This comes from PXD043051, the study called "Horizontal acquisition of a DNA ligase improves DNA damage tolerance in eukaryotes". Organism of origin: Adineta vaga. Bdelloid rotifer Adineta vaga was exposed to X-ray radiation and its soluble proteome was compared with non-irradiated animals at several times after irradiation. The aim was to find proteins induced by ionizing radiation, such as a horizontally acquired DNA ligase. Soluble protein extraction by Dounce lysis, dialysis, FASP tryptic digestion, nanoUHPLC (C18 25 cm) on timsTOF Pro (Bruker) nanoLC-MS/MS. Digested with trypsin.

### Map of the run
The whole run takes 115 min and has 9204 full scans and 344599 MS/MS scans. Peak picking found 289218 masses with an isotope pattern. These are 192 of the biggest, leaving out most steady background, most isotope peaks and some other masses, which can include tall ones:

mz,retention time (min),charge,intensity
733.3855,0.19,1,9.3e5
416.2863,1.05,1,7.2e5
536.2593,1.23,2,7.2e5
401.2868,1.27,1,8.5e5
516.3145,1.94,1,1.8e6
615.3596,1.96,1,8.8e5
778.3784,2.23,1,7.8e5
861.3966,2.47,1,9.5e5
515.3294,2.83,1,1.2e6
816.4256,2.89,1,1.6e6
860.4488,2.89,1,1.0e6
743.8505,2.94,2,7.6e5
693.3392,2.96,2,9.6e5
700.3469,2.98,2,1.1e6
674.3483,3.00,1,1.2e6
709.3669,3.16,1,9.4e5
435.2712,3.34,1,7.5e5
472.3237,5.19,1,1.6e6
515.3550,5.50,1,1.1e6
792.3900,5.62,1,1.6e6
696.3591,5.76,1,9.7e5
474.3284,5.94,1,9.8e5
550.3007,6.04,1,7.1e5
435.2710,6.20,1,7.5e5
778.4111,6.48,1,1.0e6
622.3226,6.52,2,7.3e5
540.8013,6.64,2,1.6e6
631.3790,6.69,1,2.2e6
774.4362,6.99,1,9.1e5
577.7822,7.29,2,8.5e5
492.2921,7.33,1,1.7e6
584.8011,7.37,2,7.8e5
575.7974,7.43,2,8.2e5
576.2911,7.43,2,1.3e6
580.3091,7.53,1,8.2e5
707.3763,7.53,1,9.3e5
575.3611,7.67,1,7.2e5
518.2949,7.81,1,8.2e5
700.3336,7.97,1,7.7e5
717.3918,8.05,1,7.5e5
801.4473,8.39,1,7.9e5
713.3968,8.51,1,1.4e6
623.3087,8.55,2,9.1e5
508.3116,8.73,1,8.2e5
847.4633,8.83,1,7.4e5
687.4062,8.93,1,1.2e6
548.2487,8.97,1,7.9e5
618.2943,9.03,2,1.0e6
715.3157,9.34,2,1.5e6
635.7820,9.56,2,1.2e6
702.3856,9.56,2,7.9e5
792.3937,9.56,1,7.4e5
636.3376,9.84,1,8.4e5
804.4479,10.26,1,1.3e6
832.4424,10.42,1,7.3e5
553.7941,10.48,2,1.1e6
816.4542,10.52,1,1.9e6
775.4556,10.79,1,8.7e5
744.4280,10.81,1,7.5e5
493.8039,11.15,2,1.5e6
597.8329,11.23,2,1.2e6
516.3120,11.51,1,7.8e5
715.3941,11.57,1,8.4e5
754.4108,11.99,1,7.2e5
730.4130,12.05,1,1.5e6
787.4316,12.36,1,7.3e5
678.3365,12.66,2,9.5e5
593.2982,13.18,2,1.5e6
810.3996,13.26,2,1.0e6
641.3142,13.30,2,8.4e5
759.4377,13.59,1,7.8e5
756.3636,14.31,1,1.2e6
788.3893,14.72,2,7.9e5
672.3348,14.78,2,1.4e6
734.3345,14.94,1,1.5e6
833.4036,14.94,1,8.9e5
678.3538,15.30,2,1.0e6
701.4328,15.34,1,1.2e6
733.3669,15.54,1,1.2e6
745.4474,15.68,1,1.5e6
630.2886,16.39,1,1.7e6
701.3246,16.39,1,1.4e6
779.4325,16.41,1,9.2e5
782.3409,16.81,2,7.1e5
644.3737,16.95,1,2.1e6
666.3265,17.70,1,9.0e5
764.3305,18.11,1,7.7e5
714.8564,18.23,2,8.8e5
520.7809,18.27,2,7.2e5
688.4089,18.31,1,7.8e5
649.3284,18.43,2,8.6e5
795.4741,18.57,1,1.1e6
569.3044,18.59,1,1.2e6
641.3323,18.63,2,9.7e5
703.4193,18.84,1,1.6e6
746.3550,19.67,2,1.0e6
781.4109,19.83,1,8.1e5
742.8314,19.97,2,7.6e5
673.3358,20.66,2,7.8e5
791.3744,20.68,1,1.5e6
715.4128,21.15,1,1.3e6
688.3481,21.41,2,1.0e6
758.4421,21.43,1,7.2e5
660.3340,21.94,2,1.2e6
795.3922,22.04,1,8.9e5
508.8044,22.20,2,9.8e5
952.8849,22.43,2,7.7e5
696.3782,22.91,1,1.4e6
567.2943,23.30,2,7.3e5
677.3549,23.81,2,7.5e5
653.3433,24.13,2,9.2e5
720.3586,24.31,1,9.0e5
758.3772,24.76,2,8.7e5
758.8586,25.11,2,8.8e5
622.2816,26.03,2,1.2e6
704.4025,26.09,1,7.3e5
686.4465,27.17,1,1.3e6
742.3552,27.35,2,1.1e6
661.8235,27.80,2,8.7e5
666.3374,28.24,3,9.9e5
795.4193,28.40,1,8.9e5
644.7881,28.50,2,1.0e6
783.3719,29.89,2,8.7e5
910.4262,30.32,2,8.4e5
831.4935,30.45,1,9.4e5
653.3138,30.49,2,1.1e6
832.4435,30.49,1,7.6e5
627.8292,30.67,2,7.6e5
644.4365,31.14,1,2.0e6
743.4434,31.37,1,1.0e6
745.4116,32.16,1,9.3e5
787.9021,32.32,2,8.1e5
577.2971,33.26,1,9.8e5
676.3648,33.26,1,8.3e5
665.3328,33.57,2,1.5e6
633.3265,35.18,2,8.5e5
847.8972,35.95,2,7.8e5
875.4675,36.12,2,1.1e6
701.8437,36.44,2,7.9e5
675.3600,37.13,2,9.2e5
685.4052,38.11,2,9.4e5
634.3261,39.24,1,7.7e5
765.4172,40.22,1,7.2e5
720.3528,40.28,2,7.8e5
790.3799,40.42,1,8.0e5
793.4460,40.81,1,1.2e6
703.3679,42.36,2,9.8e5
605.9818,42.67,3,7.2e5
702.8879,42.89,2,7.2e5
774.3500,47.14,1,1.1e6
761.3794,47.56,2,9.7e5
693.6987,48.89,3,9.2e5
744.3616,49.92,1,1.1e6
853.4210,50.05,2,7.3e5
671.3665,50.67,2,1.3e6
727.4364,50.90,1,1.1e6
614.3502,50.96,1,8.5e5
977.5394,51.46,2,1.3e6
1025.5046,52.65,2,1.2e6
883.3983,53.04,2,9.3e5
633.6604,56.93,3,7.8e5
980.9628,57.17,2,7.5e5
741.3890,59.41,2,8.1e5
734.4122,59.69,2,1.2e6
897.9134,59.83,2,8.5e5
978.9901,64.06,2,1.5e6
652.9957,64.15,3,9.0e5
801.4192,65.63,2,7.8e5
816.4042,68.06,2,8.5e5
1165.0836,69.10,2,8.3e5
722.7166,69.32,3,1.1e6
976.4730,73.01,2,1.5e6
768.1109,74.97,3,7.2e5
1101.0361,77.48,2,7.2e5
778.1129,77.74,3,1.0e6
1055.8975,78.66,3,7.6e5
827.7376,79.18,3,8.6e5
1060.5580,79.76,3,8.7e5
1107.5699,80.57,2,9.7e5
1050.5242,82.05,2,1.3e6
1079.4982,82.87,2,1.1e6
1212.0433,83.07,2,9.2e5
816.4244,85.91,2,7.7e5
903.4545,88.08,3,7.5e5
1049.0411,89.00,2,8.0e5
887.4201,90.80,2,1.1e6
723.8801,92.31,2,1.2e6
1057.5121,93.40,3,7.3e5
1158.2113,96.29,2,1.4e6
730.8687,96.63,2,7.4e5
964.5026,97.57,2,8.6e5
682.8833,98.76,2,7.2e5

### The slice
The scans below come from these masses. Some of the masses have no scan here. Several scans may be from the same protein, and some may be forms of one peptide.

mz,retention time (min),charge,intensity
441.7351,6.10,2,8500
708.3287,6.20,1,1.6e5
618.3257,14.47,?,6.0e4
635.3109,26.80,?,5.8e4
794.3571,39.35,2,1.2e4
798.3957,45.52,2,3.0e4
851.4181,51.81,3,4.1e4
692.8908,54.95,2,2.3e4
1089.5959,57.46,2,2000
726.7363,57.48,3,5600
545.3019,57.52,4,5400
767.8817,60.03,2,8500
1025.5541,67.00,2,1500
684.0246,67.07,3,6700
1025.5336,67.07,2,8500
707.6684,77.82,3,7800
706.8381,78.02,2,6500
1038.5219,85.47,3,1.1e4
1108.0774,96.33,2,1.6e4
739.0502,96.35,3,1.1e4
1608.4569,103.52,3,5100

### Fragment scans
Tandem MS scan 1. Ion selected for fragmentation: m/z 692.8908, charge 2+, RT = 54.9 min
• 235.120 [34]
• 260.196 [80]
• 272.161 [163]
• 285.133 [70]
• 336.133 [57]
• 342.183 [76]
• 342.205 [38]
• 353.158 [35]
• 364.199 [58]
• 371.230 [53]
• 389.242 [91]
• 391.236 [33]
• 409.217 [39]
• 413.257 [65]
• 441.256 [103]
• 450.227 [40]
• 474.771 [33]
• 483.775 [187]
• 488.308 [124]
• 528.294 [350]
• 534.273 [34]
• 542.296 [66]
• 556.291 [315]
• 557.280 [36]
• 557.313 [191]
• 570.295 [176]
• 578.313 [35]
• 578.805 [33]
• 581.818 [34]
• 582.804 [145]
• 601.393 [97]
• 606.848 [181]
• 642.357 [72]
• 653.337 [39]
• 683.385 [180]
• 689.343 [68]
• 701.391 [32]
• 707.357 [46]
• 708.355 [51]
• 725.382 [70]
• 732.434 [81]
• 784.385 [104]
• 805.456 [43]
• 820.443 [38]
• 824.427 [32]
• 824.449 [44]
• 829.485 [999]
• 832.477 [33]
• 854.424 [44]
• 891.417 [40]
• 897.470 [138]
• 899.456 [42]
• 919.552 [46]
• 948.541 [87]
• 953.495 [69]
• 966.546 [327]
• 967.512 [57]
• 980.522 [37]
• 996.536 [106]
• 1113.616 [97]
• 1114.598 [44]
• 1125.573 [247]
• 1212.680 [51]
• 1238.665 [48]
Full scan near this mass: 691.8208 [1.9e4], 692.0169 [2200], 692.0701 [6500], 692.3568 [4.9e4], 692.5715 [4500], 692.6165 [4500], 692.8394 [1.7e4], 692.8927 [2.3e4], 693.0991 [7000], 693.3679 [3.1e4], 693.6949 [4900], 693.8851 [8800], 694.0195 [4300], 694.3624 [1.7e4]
Best candidate: TAVFHPMLVELK (prob. 0.99)
Source protein: U6 snRNA-associated Sm-like protein LSm4 (LSM4, A0A813VEC1, Adineta ricciae)
Peaks accounted for:
int HP: 235.120
y2: 260.196
b3: 272.161
int FH: 285.133
int PML: 342.183
int LVE: 342.205
y3-H2O: 371.230
y3: 389.242
int PMLV: 441.256
y8-H2O 2+: 474.771
y8 2+: 483.775
y4: 488.308
a5: 528.294
b5: 556.291
y9 2+: 557.313
int PMLVE: 570.295
y5: 601.393
y10 2+: 606.848
y11 2+: 642.357
b6: 653.337
int PMLVEL: 683.385
y6: 732.434
b7: 784.385
y7: 829.485
b8: 897.470
y8-H2O: 948.541
y8: 966.546
b9: 996.536
y9: 1113.616
b10: 1125.573
y10: 1212.680
b11: 1238.665

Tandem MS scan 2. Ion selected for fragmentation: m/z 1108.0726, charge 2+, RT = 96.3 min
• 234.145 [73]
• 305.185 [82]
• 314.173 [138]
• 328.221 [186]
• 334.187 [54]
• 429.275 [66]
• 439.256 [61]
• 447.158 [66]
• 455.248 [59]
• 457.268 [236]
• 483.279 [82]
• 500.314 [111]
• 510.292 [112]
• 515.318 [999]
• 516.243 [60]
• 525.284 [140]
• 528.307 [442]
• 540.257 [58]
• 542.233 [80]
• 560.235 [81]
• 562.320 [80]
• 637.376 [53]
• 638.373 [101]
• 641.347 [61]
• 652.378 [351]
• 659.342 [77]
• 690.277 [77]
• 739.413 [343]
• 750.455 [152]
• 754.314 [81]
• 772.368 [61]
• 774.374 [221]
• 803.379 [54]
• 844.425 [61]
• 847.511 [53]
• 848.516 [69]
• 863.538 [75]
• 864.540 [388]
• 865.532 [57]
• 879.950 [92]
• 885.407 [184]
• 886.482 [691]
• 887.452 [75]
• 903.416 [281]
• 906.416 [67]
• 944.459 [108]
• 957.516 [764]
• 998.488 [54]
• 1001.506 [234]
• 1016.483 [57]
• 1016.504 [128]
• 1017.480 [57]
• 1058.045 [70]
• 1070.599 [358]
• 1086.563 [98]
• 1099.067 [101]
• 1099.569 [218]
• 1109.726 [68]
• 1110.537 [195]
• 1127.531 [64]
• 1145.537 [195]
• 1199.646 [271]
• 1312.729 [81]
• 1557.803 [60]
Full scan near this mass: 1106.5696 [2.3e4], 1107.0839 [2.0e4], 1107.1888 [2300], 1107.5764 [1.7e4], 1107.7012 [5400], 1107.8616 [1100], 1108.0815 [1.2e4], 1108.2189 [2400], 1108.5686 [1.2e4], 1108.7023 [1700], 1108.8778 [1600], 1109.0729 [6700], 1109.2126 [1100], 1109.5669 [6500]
Best candidate: TLLEAMDELEIAFSHPLASK (prob. 0.99)
Source protein: Acetyl-CoA carboxylase (XAT740_LOCUS257, A0A813PB11, Adineta ricciae)
Peaks accounted for:
y2: 234.145
y3: 305.185
int LEA: 314.173
b3: 328.221
a4: 429.275
b4-H2O: 439.256
int EAMD: 447.158
b4: 457.268
b5-H2O: 510.292
y5: 515.318
b5: 528.307
y6: 652.378
b6: 659.342
y7: 739.413
b7: 774.374
y15 2+: 844.425
y16 2+: 879.950
b8-H2O: 885.407
y8: 886.482
b8: 903.416
y17 2+: 944.459
y9: 957.516
b9-H2O: 998.488
b9: 1016.504
y10: 1070.599
prec-H2O 2+: 1099.067
prec-NH3 2+: 1099.569
b10-H2O: 1127.531
b10: 1145.537
y11: 1199.646
y12: 1312.729

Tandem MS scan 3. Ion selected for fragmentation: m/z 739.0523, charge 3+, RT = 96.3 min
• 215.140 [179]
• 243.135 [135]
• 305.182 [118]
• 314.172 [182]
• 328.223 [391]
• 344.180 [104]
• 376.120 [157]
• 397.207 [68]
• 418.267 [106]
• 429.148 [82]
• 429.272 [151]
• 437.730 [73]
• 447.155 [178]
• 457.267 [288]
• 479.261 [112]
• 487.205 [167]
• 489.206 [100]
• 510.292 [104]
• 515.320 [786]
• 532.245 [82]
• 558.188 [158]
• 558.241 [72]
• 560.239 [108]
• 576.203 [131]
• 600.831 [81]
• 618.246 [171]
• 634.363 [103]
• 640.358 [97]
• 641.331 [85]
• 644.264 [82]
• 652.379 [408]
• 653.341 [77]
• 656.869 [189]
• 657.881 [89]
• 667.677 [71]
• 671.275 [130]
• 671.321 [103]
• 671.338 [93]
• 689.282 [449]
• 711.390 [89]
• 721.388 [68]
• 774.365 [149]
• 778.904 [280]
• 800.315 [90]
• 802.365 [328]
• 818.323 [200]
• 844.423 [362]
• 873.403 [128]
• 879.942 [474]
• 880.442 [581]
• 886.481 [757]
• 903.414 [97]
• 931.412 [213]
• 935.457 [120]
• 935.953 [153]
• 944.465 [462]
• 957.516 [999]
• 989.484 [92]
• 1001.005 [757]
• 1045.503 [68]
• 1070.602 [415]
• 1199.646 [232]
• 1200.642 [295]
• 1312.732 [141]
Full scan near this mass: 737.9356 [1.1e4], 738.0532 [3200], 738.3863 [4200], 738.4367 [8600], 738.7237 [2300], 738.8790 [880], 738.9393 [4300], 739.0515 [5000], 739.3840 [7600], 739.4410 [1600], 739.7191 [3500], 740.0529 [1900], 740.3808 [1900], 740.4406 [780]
Same neutral mass as scan 2, in a different charge state and at about the same time. Shared peaks include scan 2's y8, y9, y10, y11, y12, y15 2+, y16 2+ and y17 2+.
Best candidate: TLLEAMDELEIAFSHPLASK (prob. 0.99)
Source protein: Acetyl-CoA carboxylase (XAT740_LOCUS257, A0A813PB11, Adineta ricciae)
Peaks accounted for:
b2: 215.140
int LE: 243.135
y3: 305.182
int LEA: 314.172
b3: 328.223
int MDE: 376.120
y4: 418.267
a4: 429.272
int EAMD: 447.155
b4: 457.267
y9 2+: 479.261
int DELE: 487.205
int MDEL: 489.206
b5-H2O: 510.292
y5: 515.320
y6-H2O: 634.363
b6-H2O: 641.331
y6: 652.379
y12 2+: 656.869
y18 3+: 667.677
y13 2+: 721.388
b7: 774.365
y14 2+: 778.904
y15 2+: 844.423
y16 2+: 879.942
y16 2+ M+1: 880.442
y8: 886.481
b8: 903.414
y17-H2O 2+: 935.457
y17-NH3 2+: 935.953
y17 2+: 944.465
y9: 957.516
y18 2+: 1001.005
y10: 1070.602
y11: 1199.646
y11 M+1: 1200.642
y12: 1312.732

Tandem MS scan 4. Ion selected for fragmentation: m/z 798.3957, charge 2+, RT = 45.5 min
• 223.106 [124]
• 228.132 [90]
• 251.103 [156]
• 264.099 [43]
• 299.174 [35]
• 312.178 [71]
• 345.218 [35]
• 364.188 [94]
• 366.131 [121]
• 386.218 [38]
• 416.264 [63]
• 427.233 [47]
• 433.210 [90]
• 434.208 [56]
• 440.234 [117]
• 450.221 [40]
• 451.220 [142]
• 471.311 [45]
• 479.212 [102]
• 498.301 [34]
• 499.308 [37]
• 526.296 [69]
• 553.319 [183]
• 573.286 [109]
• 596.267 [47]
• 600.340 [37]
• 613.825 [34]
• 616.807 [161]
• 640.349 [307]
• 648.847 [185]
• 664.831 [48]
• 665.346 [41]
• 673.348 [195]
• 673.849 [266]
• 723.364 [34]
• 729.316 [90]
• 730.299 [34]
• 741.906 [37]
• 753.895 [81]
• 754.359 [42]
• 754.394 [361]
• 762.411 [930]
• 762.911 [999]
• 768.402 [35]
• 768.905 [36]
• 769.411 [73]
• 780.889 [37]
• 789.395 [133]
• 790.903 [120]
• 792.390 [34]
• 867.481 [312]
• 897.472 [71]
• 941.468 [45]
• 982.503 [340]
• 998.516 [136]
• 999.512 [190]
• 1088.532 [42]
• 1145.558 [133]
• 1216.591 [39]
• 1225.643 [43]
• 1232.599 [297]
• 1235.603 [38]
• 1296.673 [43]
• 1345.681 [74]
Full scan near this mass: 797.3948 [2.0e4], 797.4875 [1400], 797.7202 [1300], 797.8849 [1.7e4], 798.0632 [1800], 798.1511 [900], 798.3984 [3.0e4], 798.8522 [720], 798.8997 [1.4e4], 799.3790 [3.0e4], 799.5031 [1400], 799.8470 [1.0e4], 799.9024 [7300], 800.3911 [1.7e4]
Best candidate: SYISYDLNSIQHR (prob. 0.99)
Source protein: Acetyl-CoA carboxylase (XAT740_LOCUS257, A0A813PB11, Adineta ricciae)
Peaks accounted for:
a2: 223.106
int LN: 228.132
b2: 251.103
y2: 312.178
b3: 364.188
int SYD: 366.131
b4-H2O: 433.210
y3: 440.234
b4: 451.220
int ISYD: 479.212
y4: 553.319
y9 2+: 573.286
b5-H2O: 596.267
y10 2+: 616.807
y5: 640.349
y11-NH3 2+: 664.831
y11 2+: 673.348
y11 2+ M+1: 673.849
b6: 729.316
y6: 754.394
prec-H2O 2+: 789.395
y7: 867.481
y8: 982.503
y9: 1145.558
y10: 1232.599
y11: 1345.681

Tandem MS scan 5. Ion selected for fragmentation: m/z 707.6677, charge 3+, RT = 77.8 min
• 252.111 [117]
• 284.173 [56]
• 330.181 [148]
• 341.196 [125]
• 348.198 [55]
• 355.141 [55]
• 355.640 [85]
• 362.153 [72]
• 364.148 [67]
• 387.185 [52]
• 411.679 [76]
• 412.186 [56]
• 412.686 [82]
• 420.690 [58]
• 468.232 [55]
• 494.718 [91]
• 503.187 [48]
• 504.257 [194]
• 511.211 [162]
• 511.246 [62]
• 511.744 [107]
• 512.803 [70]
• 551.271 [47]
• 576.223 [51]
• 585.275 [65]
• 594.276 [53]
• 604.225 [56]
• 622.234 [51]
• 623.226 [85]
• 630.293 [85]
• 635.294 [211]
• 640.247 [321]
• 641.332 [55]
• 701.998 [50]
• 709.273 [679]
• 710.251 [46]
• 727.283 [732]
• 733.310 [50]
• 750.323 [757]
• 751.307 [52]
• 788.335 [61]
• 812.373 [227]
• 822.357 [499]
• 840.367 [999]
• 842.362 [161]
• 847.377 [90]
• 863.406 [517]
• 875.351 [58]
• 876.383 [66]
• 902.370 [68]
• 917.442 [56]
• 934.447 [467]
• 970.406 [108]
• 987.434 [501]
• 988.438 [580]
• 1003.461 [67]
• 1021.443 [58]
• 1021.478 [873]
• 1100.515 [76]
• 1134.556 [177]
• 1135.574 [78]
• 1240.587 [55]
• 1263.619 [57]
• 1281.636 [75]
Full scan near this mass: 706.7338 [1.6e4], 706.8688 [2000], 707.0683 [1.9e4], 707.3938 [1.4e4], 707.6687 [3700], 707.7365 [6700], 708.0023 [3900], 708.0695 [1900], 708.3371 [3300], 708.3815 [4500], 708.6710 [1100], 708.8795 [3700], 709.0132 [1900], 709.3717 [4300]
Best candidate: HNQMESIFLSAIDMYGHK (prob. 0.99)
Source protein: Acetyl-CoA carboxylase (XAT740_LOCUS257, A0A813PB11, Adineta ricciae)
Peaks accounted for:
b2: 252.111
y2: 284.173
y3: 341.196
b6-H2O 2+: 355.141
b3-H2O: 362.153
b6 2+: 364.148
int SAID: 387.185
b7-H2O 2+: 411.679
b7 2+: 420.690
y4: 504.257
b4: 511.211
y9 2+: 511.246
b10-H2O 2+: 585.275
b10 2+: 594.276
b5-H2O: 622.234
b5-NH3: 623.226
y5: 635.294
b5: 640.247
prec-NH3 3+: 701.998
b6-H2O: 709.273
b6-NH3: 710.251
b6: 727.283
y6-NH3: 733.310
y6: 750.323
a7: 812.373
b7-H2O: 822.357
b7: 840.367
y7: 863.406
y8: 934.447
b8-NH3: 970.406
b8: 987.434
b8 M+1: 988.438
y9-H2O: 1003.461
y9: 1021.478
b9: 1100.515
y10: 1134.556
b11-H2O: 1240.587
y11-H2O: 1263.619
y11: 1281.636

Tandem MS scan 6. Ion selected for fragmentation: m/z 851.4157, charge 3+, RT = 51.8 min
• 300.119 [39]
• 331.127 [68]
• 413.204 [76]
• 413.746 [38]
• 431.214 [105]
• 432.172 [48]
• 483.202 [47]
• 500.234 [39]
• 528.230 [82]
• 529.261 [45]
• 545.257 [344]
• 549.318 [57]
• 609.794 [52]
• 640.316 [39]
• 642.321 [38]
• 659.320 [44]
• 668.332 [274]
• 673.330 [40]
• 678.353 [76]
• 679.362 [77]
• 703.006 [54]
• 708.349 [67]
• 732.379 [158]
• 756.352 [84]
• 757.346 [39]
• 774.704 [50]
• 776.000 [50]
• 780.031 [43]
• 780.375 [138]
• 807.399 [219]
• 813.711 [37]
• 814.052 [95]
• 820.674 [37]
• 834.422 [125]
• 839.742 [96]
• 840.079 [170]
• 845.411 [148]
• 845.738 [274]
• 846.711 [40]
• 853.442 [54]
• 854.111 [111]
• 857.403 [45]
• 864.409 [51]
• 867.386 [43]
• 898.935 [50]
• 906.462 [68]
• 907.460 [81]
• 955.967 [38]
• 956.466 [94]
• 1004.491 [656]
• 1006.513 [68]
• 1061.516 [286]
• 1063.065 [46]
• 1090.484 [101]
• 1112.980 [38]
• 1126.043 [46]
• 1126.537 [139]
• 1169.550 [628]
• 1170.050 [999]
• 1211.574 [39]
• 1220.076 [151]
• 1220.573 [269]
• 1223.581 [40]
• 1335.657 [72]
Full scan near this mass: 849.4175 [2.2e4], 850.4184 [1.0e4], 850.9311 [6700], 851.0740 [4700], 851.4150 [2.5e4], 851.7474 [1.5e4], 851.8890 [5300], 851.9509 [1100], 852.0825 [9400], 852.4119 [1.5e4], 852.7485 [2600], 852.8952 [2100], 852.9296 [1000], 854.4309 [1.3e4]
Best candidate: ITSENPNEGFKPSSGTVEELNFR (prob. 0.99)
Source protein: Acetyl-CoA carboxylase (XAT740_LOCUS257, A0A813PB11, Adineta ricciae)
Peaks accounted for:
int SEN: 331.127
b4-H2O: 413.204
b4: 431.214
int TSEN: 432.172
b5-NH3: 528.230
int PSSGTV: 529.261
b5: 545.257
y4: 549.318
y12-H2O 2+: 659.320
y12 2+: 668.332
int PNEGFK: 673.330
y5: 678.353
y13 2+: 732.379
b7: 756.352
y6: 807.399
y15 2+: 834.422
prec-H2O 3+: 845.411
prec-NH3 3+: 845.738
b17-H2O 2+: 864.409
b8-H2O: 867.386
y16 2+: 898.935
y7: 906.462
y17 2+: 955.967
y18 2+: 1004.491
y19 2+: 1061.516
y20 2+: 1126.043
y21 2+: 1169.550
y21 2+ M+1: 1170.050
y22-NH3 2+: 1211.574
y22 2+: 1220.076
y22 2+ M+1: 1220.573
y12: 1335.657

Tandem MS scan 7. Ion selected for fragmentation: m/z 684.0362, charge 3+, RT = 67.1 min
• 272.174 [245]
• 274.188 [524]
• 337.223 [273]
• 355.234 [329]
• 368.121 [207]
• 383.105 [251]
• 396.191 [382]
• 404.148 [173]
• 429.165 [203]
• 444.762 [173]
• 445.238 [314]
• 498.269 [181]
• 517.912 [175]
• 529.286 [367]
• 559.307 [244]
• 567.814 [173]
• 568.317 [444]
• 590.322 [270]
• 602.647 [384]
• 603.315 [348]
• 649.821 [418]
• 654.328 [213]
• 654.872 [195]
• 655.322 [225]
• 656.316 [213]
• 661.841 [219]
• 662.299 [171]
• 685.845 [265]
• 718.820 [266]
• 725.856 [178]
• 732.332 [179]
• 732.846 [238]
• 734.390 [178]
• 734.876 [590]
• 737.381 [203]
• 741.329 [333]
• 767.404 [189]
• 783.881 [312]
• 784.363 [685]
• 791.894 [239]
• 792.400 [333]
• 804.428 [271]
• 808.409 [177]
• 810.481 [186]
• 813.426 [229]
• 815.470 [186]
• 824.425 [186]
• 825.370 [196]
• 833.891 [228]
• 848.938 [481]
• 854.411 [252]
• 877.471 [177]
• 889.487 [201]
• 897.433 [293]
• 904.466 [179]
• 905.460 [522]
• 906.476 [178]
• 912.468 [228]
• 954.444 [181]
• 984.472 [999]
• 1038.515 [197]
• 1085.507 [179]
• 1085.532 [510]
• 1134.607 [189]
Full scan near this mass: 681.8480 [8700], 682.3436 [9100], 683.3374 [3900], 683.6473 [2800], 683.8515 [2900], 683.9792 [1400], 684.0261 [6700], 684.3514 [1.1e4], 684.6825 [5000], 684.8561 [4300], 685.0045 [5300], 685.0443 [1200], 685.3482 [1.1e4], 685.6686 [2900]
Best candidate: ILQINGINVTSLEHEDVR (prob. 0.99)
Source protein: Acetyl-CoA carboxylase (XAT740_LOCUS257, A0A813PB11, Adineta ricciae)
Peaks accounted for:
y2: 274.188
b3-H2O: 337.223
b3: 355.234
y11 2+: 649.821
y5: 655.322
y13 2+: 734.876
y6: 784.363
y14 2+: 791.894
y14 2+ M+1: 792.400
y7: 897.433
y16 2+: 912.468
y8: 984.472
y9: 1085.532

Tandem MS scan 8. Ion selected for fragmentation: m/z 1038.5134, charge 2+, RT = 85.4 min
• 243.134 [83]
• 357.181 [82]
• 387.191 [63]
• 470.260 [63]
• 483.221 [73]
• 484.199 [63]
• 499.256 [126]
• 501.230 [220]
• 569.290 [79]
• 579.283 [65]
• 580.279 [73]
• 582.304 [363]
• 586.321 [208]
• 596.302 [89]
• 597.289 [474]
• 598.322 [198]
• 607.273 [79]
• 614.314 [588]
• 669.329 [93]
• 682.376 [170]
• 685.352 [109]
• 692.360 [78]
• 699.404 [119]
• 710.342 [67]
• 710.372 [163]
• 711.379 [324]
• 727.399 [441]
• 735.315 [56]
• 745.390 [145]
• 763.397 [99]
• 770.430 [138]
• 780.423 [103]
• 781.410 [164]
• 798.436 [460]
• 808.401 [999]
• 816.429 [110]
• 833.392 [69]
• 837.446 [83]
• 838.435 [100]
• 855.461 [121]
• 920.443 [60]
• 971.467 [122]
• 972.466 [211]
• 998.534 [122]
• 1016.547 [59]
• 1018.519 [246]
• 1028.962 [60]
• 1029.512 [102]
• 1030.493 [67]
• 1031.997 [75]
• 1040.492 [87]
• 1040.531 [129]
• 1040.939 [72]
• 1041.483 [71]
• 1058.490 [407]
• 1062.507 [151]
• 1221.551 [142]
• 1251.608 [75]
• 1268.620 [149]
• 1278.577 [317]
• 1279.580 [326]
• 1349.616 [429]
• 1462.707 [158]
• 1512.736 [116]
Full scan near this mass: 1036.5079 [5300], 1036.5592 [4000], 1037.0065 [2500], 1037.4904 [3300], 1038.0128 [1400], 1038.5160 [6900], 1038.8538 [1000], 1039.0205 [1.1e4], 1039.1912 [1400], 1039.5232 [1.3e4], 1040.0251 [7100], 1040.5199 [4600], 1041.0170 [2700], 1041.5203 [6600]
Best candidate: GSLENILAGYSYPEPYFR (prob. 0.99)
Source protein: Acetyl-CoA carboxylase (XAT740_LOCUS257, A0A813PB11, Adineta ricciae)
Peaks accounted for:
int LE: 243.134
b4: 387.191
int LENI: 470.260
b5-H2O: 483.221
b5-NH3: 484.199
b5: 501.230
y4: 582.304
a6: 586.321
b6-H2O: 596.302
b6-NH3: 597.289
b6: 614.314
a7: 699.404
b7-NH3: 710.372
b7: 727.399
b8-H2O: 780.423
b8-NH3: 781.410
b8: 798.436
y6: 808.401
b9-H2O: 837.446
b9-NH3: 838.435
b9: 855.461
y7: 971.467
b10: 1018.519
prec-H2O 2+: 1029.512
y8-H2O: 1040.492
y8-NH3: 1041.483
y8: 1058.490
y9: 1221.551
b12: 1268.620
y10: 1278.577
y10 M+1: 1279.580
y11: 1349.616
y12: 1462.707
Likely co-fragmented peptide: QAALDVFASIVEC[Carbamidomethyl]NPSTVR, charge 2, m/z 1039.02; its peaks: b6 598.322, b7 745.390, b8 816.429, y7 833.392, b10 1016.547

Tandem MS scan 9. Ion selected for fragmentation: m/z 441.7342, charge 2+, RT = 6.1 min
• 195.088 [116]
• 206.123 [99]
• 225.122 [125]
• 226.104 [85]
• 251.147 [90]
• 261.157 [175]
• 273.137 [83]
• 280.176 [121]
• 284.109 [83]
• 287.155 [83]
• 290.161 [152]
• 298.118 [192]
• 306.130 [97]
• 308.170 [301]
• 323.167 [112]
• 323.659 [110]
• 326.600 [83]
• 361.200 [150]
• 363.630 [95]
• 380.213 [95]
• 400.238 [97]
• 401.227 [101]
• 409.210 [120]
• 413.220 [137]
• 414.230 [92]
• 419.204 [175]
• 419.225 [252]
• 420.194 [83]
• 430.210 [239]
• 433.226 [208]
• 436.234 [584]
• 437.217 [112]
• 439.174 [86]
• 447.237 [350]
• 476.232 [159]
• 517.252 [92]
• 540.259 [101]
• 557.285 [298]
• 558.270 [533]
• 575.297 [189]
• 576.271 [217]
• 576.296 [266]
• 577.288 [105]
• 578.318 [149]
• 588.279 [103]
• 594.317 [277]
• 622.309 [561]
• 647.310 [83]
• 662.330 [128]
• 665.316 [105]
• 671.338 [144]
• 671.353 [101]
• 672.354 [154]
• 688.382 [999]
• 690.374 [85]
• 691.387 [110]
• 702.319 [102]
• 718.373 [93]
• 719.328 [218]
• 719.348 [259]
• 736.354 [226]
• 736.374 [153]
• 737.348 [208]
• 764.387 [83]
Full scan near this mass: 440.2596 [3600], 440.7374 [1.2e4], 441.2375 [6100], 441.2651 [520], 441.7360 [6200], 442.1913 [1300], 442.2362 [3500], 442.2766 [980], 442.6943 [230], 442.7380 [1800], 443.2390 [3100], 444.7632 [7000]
Best candidate: GHLQWNK (prob. 0.99)
Source protein: Acetyl-CoA carboxylase (XAT740_LOCUS257, A0A813PB11, Adineta ricciae)
Peaks accounted for:
b2: 195.088
y2: 261.157
a3: 280.176
b3-H2O: 290.161
b3: 308.170
y6 2+: 413.220
b4-NH3: 419.204
y3-NH3: 430.210
prec-NH3 2+: 433.226
b4: 436.234
y3: 447.237
y4-H2O: 557.285
y4-NH3: 558.270
y4: 575.297
a5: 594.317
b5: 622.309
y5-NH3: 671.353
y5: 688.382
b6-NH3: 719.328
b6: 736.354

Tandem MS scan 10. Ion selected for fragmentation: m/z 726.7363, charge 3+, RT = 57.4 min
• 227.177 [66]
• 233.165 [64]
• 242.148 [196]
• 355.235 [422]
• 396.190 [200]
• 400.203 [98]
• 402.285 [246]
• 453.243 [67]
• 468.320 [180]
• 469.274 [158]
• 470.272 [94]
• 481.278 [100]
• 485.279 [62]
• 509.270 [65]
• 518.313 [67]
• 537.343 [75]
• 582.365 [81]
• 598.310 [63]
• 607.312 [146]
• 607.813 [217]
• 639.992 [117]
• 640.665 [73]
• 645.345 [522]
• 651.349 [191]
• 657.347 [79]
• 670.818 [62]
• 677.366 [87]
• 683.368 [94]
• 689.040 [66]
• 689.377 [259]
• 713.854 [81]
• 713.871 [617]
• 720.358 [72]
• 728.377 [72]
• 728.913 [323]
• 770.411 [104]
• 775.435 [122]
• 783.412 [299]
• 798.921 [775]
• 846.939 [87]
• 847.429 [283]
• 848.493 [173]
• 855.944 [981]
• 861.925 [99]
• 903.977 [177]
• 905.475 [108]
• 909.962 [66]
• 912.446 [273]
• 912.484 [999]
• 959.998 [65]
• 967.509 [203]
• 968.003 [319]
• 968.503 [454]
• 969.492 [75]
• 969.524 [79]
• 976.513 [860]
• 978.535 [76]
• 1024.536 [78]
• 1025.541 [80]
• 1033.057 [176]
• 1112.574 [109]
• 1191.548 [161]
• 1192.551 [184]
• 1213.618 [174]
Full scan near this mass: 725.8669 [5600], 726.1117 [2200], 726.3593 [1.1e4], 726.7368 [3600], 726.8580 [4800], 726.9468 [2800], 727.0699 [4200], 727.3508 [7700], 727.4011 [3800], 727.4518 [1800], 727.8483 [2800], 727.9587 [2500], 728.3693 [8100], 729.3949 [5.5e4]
Against scan 7, the neutral mass is about 128.10 Da heavier. The peaks in common include that scan's b3. Shifted by that mass: scan 7's y2 to 402.285 (y3 here), y5 to 783.412 (y6 here), y6 to 912.446 (y7 here), y7 to 1025.541 (y8 here), y8 to 1112.574 (y9 here).
Best candidate: ILQINGINVTSLEHEDVRK (prob. 0.99)
Source protein: Acetyl-CoA carboxylase (XAT740_LOCUS257, A0A813PB11, Adineta ricciae)
Peaks accounted for:
b2: 227.177
int LQ: 242.148
b3: 355.235
y3: 402.285
b4: 468.320
b5: 582.365
y10-H2O 2+: 598.310
y10 2+: 607.312
y10 2+ M+1: 607.813
y17 3+: 651.349
y18 3+: 689.040
y12 2+: 713.871
y13 2+: 770.411
y6: 783.412
y14 2+: 798.921
y15-H2O 2+: 846.939
y15-NH3 2+: 847.429
b8-H2O: 848.493
y15 2+: 855.944
y16-NH3 2+: 903.977
y7: 912.446
y16 2+: 912.484
y17-H2O 2+: 967.509
y17-NH3 2+: 968.003
y17-NH3 2+ M+1: 968.503
y17 2+: 976.513
y18-NH3 2+: 1024.536
y8: 1025.541
y18 2+: 1033.057
y9: 1112.574
y10: 1213.618

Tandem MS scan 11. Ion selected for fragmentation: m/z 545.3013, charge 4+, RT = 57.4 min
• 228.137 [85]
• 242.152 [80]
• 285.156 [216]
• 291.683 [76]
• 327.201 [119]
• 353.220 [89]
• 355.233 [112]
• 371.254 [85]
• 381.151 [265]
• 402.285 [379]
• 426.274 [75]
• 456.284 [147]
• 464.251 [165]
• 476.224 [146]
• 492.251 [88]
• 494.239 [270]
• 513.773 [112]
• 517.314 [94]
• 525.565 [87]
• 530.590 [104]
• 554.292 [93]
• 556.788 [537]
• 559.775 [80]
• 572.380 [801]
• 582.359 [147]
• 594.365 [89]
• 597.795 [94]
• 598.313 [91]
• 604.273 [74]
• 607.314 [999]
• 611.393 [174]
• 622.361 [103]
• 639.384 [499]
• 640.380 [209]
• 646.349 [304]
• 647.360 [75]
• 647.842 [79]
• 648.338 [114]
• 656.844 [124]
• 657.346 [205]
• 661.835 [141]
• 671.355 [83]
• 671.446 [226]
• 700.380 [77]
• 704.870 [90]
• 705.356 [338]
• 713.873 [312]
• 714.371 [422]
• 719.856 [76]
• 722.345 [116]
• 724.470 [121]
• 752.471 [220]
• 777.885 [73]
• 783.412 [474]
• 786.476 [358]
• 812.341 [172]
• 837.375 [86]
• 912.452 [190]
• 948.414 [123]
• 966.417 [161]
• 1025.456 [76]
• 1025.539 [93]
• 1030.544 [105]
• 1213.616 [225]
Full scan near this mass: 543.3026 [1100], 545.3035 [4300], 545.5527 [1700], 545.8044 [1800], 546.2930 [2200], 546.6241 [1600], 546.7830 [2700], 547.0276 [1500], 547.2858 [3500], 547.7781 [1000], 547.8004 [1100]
Same neutral mass as scan 10, at another charge and at about the same time. Recurring here: that scan's b5, y3, y6, y7, y8, y10, y10 2+ and y12 2+.
Best candidate: ILQINGINVTSLEHEDVRK (prob. 0.99)
Source protein: Acetyl-CoA carboxylase (XAT740_LOCUS257, A0A813PB11, Adineta ricciae)
Peaks accounted for:
int LQ: 242.152
int ING: 285.156
int INV: 327.201
b3: 355.233
y3: 402.285
y4: 517.314
y9 2+: 556.788
b5: 582.359
y10-H2O 2+: 598.313
y10 2+: 607.314
b6-NH3: 622.361
b6: 639.384
y5: 646.349
y11-H2O 2+: 647.842
y11-NH3 2+: 648.338
y11 2+: 656.844
y12-H2O 2+: 704.870
y12-NH3 2+: 705.356
y12 2+: 713.873
y12 2+ M+1: 714.371
a7: 724.470
b7: 752.471
y6: 783.412
y7: 912.452
y8: 1025.539
y10: 1213.616

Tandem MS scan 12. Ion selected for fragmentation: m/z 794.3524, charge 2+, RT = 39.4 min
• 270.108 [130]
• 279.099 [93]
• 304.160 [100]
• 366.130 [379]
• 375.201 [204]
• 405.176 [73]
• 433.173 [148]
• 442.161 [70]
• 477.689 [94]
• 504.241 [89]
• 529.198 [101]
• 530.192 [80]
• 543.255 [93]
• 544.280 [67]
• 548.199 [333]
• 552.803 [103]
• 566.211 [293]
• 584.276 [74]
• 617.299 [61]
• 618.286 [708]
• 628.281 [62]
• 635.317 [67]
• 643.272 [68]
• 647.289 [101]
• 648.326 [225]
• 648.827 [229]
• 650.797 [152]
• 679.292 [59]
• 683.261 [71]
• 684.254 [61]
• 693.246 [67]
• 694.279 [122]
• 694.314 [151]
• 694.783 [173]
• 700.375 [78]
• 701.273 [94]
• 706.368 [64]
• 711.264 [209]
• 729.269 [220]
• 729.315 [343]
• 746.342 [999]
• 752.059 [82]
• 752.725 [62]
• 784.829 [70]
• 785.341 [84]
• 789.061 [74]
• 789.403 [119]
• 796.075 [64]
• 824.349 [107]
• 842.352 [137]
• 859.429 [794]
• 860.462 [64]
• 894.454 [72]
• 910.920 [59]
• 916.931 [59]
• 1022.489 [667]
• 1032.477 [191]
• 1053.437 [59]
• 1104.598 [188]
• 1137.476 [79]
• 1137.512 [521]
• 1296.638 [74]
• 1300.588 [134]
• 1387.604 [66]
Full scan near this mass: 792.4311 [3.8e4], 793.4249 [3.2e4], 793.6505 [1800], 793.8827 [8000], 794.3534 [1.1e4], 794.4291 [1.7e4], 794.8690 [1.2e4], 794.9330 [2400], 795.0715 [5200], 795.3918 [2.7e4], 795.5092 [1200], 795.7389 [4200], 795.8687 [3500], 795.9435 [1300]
Best candidate: EASYDYLQNEAER (prob. 0.99)
Source protein: Acetyl-CoA carboxylase (XAT740_LOCUS257, A0A813PB11, Adineta ricciae)
Peaks accounted for:
b3-H2O: 270.108
int YD: 279.099
y2: 304.160
int SYD: 366.130
y3: 375.201
b4-H2O: 433.173
int YDY: 442.161
y4: 504.241
b5-H2O: 548.199
b5: 566.211
y5: 618.286
y10 2+: 650.797
y11 2+: 694.314
a6: 701.273
b6-H2O: 711.264
b6: 729.269
y6-NH3: 729.315
y6: 746.342
prec-H2O 2+: 785.341
b7-H2O: 824.349
b7: 842.352
y7: 859.429
y8: 1022.489
y9: 1137.512
y10: 1300.588
y11: 1387.604

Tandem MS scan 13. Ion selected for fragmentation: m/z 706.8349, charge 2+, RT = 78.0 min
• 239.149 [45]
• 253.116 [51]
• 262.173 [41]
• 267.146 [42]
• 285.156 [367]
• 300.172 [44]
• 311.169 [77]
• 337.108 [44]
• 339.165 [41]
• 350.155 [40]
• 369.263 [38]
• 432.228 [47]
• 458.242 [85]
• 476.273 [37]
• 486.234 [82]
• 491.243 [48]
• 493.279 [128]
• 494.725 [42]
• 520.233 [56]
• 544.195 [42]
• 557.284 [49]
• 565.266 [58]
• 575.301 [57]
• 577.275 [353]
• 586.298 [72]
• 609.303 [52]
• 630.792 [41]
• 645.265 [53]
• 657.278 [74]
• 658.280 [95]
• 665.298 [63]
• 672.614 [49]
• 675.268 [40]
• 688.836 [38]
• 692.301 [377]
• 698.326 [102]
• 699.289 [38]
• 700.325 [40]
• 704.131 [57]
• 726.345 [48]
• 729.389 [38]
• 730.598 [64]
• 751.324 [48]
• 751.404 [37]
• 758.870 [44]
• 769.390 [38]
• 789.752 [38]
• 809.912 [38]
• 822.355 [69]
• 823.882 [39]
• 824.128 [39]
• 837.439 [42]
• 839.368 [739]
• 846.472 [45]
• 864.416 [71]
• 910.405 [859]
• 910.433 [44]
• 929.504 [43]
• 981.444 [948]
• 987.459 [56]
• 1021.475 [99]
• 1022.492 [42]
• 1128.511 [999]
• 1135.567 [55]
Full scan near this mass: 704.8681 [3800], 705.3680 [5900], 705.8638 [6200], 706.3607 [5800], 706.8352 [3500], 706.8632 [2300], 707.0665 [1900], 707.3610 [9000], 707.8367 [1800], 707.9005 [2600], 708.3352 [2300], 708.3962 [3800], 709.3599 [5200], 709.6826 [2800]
Best candidate: NGIFAAFESWDR (prob. 0.90)
Source protein: Acetyl-CoA carboxylase (XAT740_LOCUS257, A0A813PB11, Adineta ricciae)
Peaks accounted for:
b3-H2O: 267.146
b3: 285.156
b4: 432.228
b5-NH3: 486.234
y5-NH3: 675.268
y5: 692.301
prec-NH3 2+: 698.326
y6: 839.368
y7: 910.405
y8: 981.444
y9: 1128.511

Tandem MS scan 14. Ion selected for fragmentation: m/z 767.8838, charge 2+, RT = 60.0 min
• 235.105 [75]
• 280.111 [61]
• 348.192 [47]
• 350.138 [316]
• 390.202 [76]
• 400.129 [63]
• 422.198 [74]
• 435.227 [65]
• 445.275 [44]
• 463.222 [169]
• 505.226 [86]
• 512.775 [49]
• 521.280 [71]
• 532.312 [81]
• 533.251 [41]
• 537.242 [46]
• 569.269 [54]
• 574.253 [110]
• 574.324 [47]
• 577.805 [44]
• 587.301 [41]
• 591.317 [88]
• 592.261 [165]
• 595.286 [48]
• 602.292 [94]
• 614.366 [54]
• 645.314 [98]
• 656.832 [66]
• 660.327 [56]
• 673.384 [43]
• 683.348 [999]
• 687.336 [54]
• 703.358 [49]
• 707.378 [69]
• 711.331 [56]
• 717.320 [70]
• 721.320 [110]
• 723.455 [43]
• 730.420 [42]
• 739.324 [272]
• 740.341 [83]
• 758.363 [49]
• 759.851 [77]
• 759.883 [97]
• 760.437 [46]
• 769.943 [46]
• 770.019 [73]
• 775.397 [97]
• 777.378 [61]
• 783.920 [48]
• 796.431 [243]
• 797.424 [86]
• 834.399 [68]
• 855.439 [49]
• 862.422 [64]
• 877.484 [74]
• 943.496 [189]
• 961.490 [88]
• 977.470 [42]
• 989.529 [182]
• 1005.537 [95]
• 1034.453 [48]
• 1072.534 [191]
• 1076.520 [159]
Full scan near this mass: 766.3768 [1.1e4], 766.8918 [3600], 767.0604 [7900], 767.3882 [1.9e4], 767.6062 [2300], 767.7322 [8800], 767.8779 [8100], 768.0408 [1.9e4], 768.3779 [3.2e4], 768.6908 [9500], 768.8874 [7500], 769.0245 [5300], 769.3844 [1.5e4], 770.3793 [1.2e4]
Best candidate: SFDLEFIPTSNHK (prob. 0.99)
Source protein: Acetyl-CoA carboxylase (XAT740_LOCUS257, A0A813PB11, Adineta ricciae)
Peaks accounted for:
b2: 235.105
b3: 350.138
y7-NH3 2+: 390.202
a4: 435.227
b4: 463.222
int FDLE: 505.226
int PTSNH: 537.242
y5-NH3: 569.269
b5-H2O: 574.253
b5: 592.261
y6: 683.348
a6: 711.331
b6-H2O: 721.320
b6: 739.324
y7: 796.431
b7-H2O: 834.399
y8: 943.496
y9: 1072.534

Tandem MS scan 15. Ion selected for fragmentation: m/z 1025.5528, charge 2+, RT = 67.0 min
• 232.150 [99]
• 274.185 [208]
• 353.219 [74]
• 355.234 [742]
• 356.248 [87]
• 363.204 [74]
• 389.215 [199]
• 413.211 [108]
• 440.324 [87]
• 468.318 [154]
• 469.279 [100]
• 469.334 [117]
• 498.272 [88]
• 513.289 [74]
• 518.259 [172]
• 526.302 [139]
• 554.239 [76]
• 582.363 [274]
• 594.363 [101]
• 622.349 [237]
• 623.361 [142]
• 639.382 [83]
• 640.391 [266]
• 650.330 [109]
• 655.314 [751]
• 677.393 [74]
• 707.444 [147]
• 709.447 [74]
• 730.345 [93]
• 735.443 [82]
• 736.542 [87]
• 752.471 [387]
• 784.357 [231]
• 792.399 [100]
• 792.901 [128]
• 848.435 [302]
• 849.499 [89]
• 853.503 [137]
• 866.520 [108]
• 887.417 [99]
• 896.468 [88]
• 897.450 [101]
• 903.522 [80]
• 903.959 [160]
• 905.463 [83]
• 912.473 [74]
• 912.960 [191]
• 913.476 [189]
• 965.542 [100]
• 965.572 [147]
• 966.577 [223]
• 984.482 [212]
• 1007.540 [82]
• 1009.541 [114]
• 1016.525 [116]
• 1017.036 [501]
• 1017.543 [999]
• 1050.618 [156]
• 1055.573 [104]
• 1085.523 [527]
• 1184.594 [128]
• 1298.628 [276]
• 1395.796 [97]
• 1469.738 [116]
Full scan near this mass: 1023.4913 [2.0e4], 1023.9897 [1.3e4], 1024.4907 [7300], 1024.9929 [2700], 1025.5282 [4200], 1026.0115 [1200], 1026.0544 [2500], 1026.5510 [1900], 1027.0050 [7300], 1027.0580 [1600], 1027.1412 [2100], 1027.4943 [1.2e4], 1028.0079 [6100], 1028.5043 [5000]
The same neutral mass as scan 7, at another charge and at about the same time. The peaks in common include that scan's b3, y2, y5, y6, y7, y8, y9 and y16 2+.
Best candidate: ILQINGINVTSLEHEDVR (prob. 0.99)
Source protein: Acetyl-CoA carboxylase (XAT740_LOCUS257, A0A813PB11, Adineta ricciae)
Peaks accounted for:
y2: 274.185
b3: 355.234
y3: 389.215
a4: 440.324
b4: 468.318
int LQIN: 469.279
y4: 518.259
b5: 582.363
b6-NH3: 622.349
b6: 639.382
y5: 655.314
b7-NH3: 735.443
b7: 752.471
y6: 784.357
y15 2+: 848.435
b8-NH3: 849.499
b8: 866.520
y7: 897.450
y16-NH3 2+: 903.959
y16 2+: 912.473
b9: 965.572
y8: 984.482
prec-H2O 2+: 1016.525
prec-NH3 2+: 1017.036
prec-NH3 2+ M+1: 1017.543
y9: 1085.523
y10: 1184.594
y11: 1298.628
b13: 1395.796

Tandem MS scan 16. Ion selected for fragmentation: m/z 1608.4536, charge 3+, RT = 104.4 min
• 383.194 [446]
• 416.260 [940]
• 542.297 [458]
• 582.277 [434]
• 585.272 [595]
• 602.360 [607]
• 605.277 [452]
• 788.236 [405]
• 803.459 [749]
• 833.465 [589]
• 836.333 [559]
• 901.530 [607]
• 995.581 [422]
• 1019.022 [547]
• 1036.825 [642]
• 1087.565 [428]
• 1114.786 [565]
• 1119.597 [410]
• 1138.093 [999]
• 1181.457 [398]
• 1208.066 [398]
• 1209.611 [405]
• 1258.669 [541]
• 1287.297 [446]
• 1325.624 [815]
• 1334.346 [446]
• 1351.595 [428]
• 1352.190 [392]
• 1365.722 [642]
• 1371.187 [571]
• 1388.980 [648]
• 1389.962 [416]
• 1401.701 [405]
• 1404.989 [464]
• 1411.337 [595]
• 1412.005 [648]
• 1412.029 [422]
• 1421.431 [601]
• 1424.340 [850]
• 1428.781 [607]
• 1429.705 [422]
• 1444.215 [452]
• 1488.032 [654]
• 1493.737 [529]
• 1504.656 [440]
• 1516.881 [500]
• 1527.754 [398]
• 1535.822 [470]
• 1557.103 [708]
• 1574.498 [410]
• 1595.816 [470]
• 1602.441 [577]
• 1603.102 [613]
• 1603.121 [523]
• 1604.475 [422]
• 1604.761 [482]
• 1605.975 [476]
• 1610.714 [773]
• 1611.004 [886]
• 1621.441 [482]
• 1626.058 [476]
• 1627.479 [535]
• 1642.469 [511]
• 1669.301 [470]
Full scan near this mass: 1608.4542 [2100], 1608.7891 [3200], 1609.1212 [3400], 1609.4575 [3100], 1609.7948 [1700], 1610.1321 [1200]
Best candidate: no confident match

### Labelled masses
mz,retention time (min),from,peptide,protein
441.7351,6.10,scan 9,GHLQWNK,Acetyl-CoA carboxylase (A0A813PB11)
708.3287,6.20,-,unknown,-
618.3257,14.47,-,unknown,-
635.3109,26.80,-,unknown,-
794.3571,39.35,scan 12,EASYDYLQNEAER,Acetyl-CoA carboxylase (A0A813PB11)
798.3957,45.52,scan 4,SYISYDLNSIQHR,Acetyl-CoA carboxylase (A0A813PB11)
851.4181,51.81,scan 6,ITSENPNEGFKPSSGTVEELNFR,Acetyl-CoA carboxylase (A0A813PB11)
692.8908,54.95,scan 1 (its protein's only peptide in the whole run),TAVFHPMLVELK,LSM4 (rests on one peptide)
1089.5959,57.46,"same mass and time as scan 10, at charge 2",ILQINGINVTSLEHEDVRK,Acetyl-CoA carboxylase (A0A813PB11)
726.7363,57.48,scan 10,ILQINGINVTSLEHEDVRK,Acetyl-CoA carboxylase (A0A813PB11)
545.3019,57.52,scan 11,ILQINGINVTSLEHEDVRK,Acetyl-CoA carboxylase (A0A813PB11)
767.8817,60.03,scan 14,SFDLEFIPTSNHK,Acetyl-CoA carboxylase (A0A813PB11)
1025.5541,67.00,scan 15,ILQINGINVTSLEHEDVR,Acetyl-CoA carboxylase (A0A813PB11)
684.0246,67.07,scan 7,ILQINGINVTSLEHEDVR,Acetyl-CoA carboxylase (A0A813PB11)
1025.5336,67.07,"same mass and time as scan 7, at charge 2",ILQINGINVTSLEHEDVR,Acetyl-CoA carboxylase (A0A813PB11)
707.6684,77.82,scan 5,HNQMESIFLSAIDMYGHK,Acetyl-CoA carboxylase (A0A813PB11)
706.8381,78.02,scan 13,NGIFAAFESWDR,Acetyl-CoA carboxylase (A0A813PB11)
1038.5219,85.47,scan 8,GSLENILAGYSYPEPYFR,Acetyl-CoA carboxylase (A0A813PB11)
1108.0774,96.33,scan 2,TLLEAMDELEIAFSHPLASK,Acetyl-CoA carboxylase (A0A813PB11)
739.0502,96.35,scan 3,TLLEAMDELEIAFSHPLASK,Acetyl-CoA carboxylase (A0A813PB11)
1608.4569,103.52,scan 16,unknown,-

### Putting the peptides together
- Scans 2, 3, 4, 5, 6, 7, 8, 9, 10, 11, 12, 13, 14 and 15: 11 peptides of Acetyl-CoA carboxylase (XAT740_LOCUS257, A0A813PB11, Adineta ricciae). These scans cover residues 517-539, 804-810, 865-882, 1104-1121, 1164-1176, 1229-1240, 1382-1394, 1431-1463 and 2437-2455 of its 2659 residues.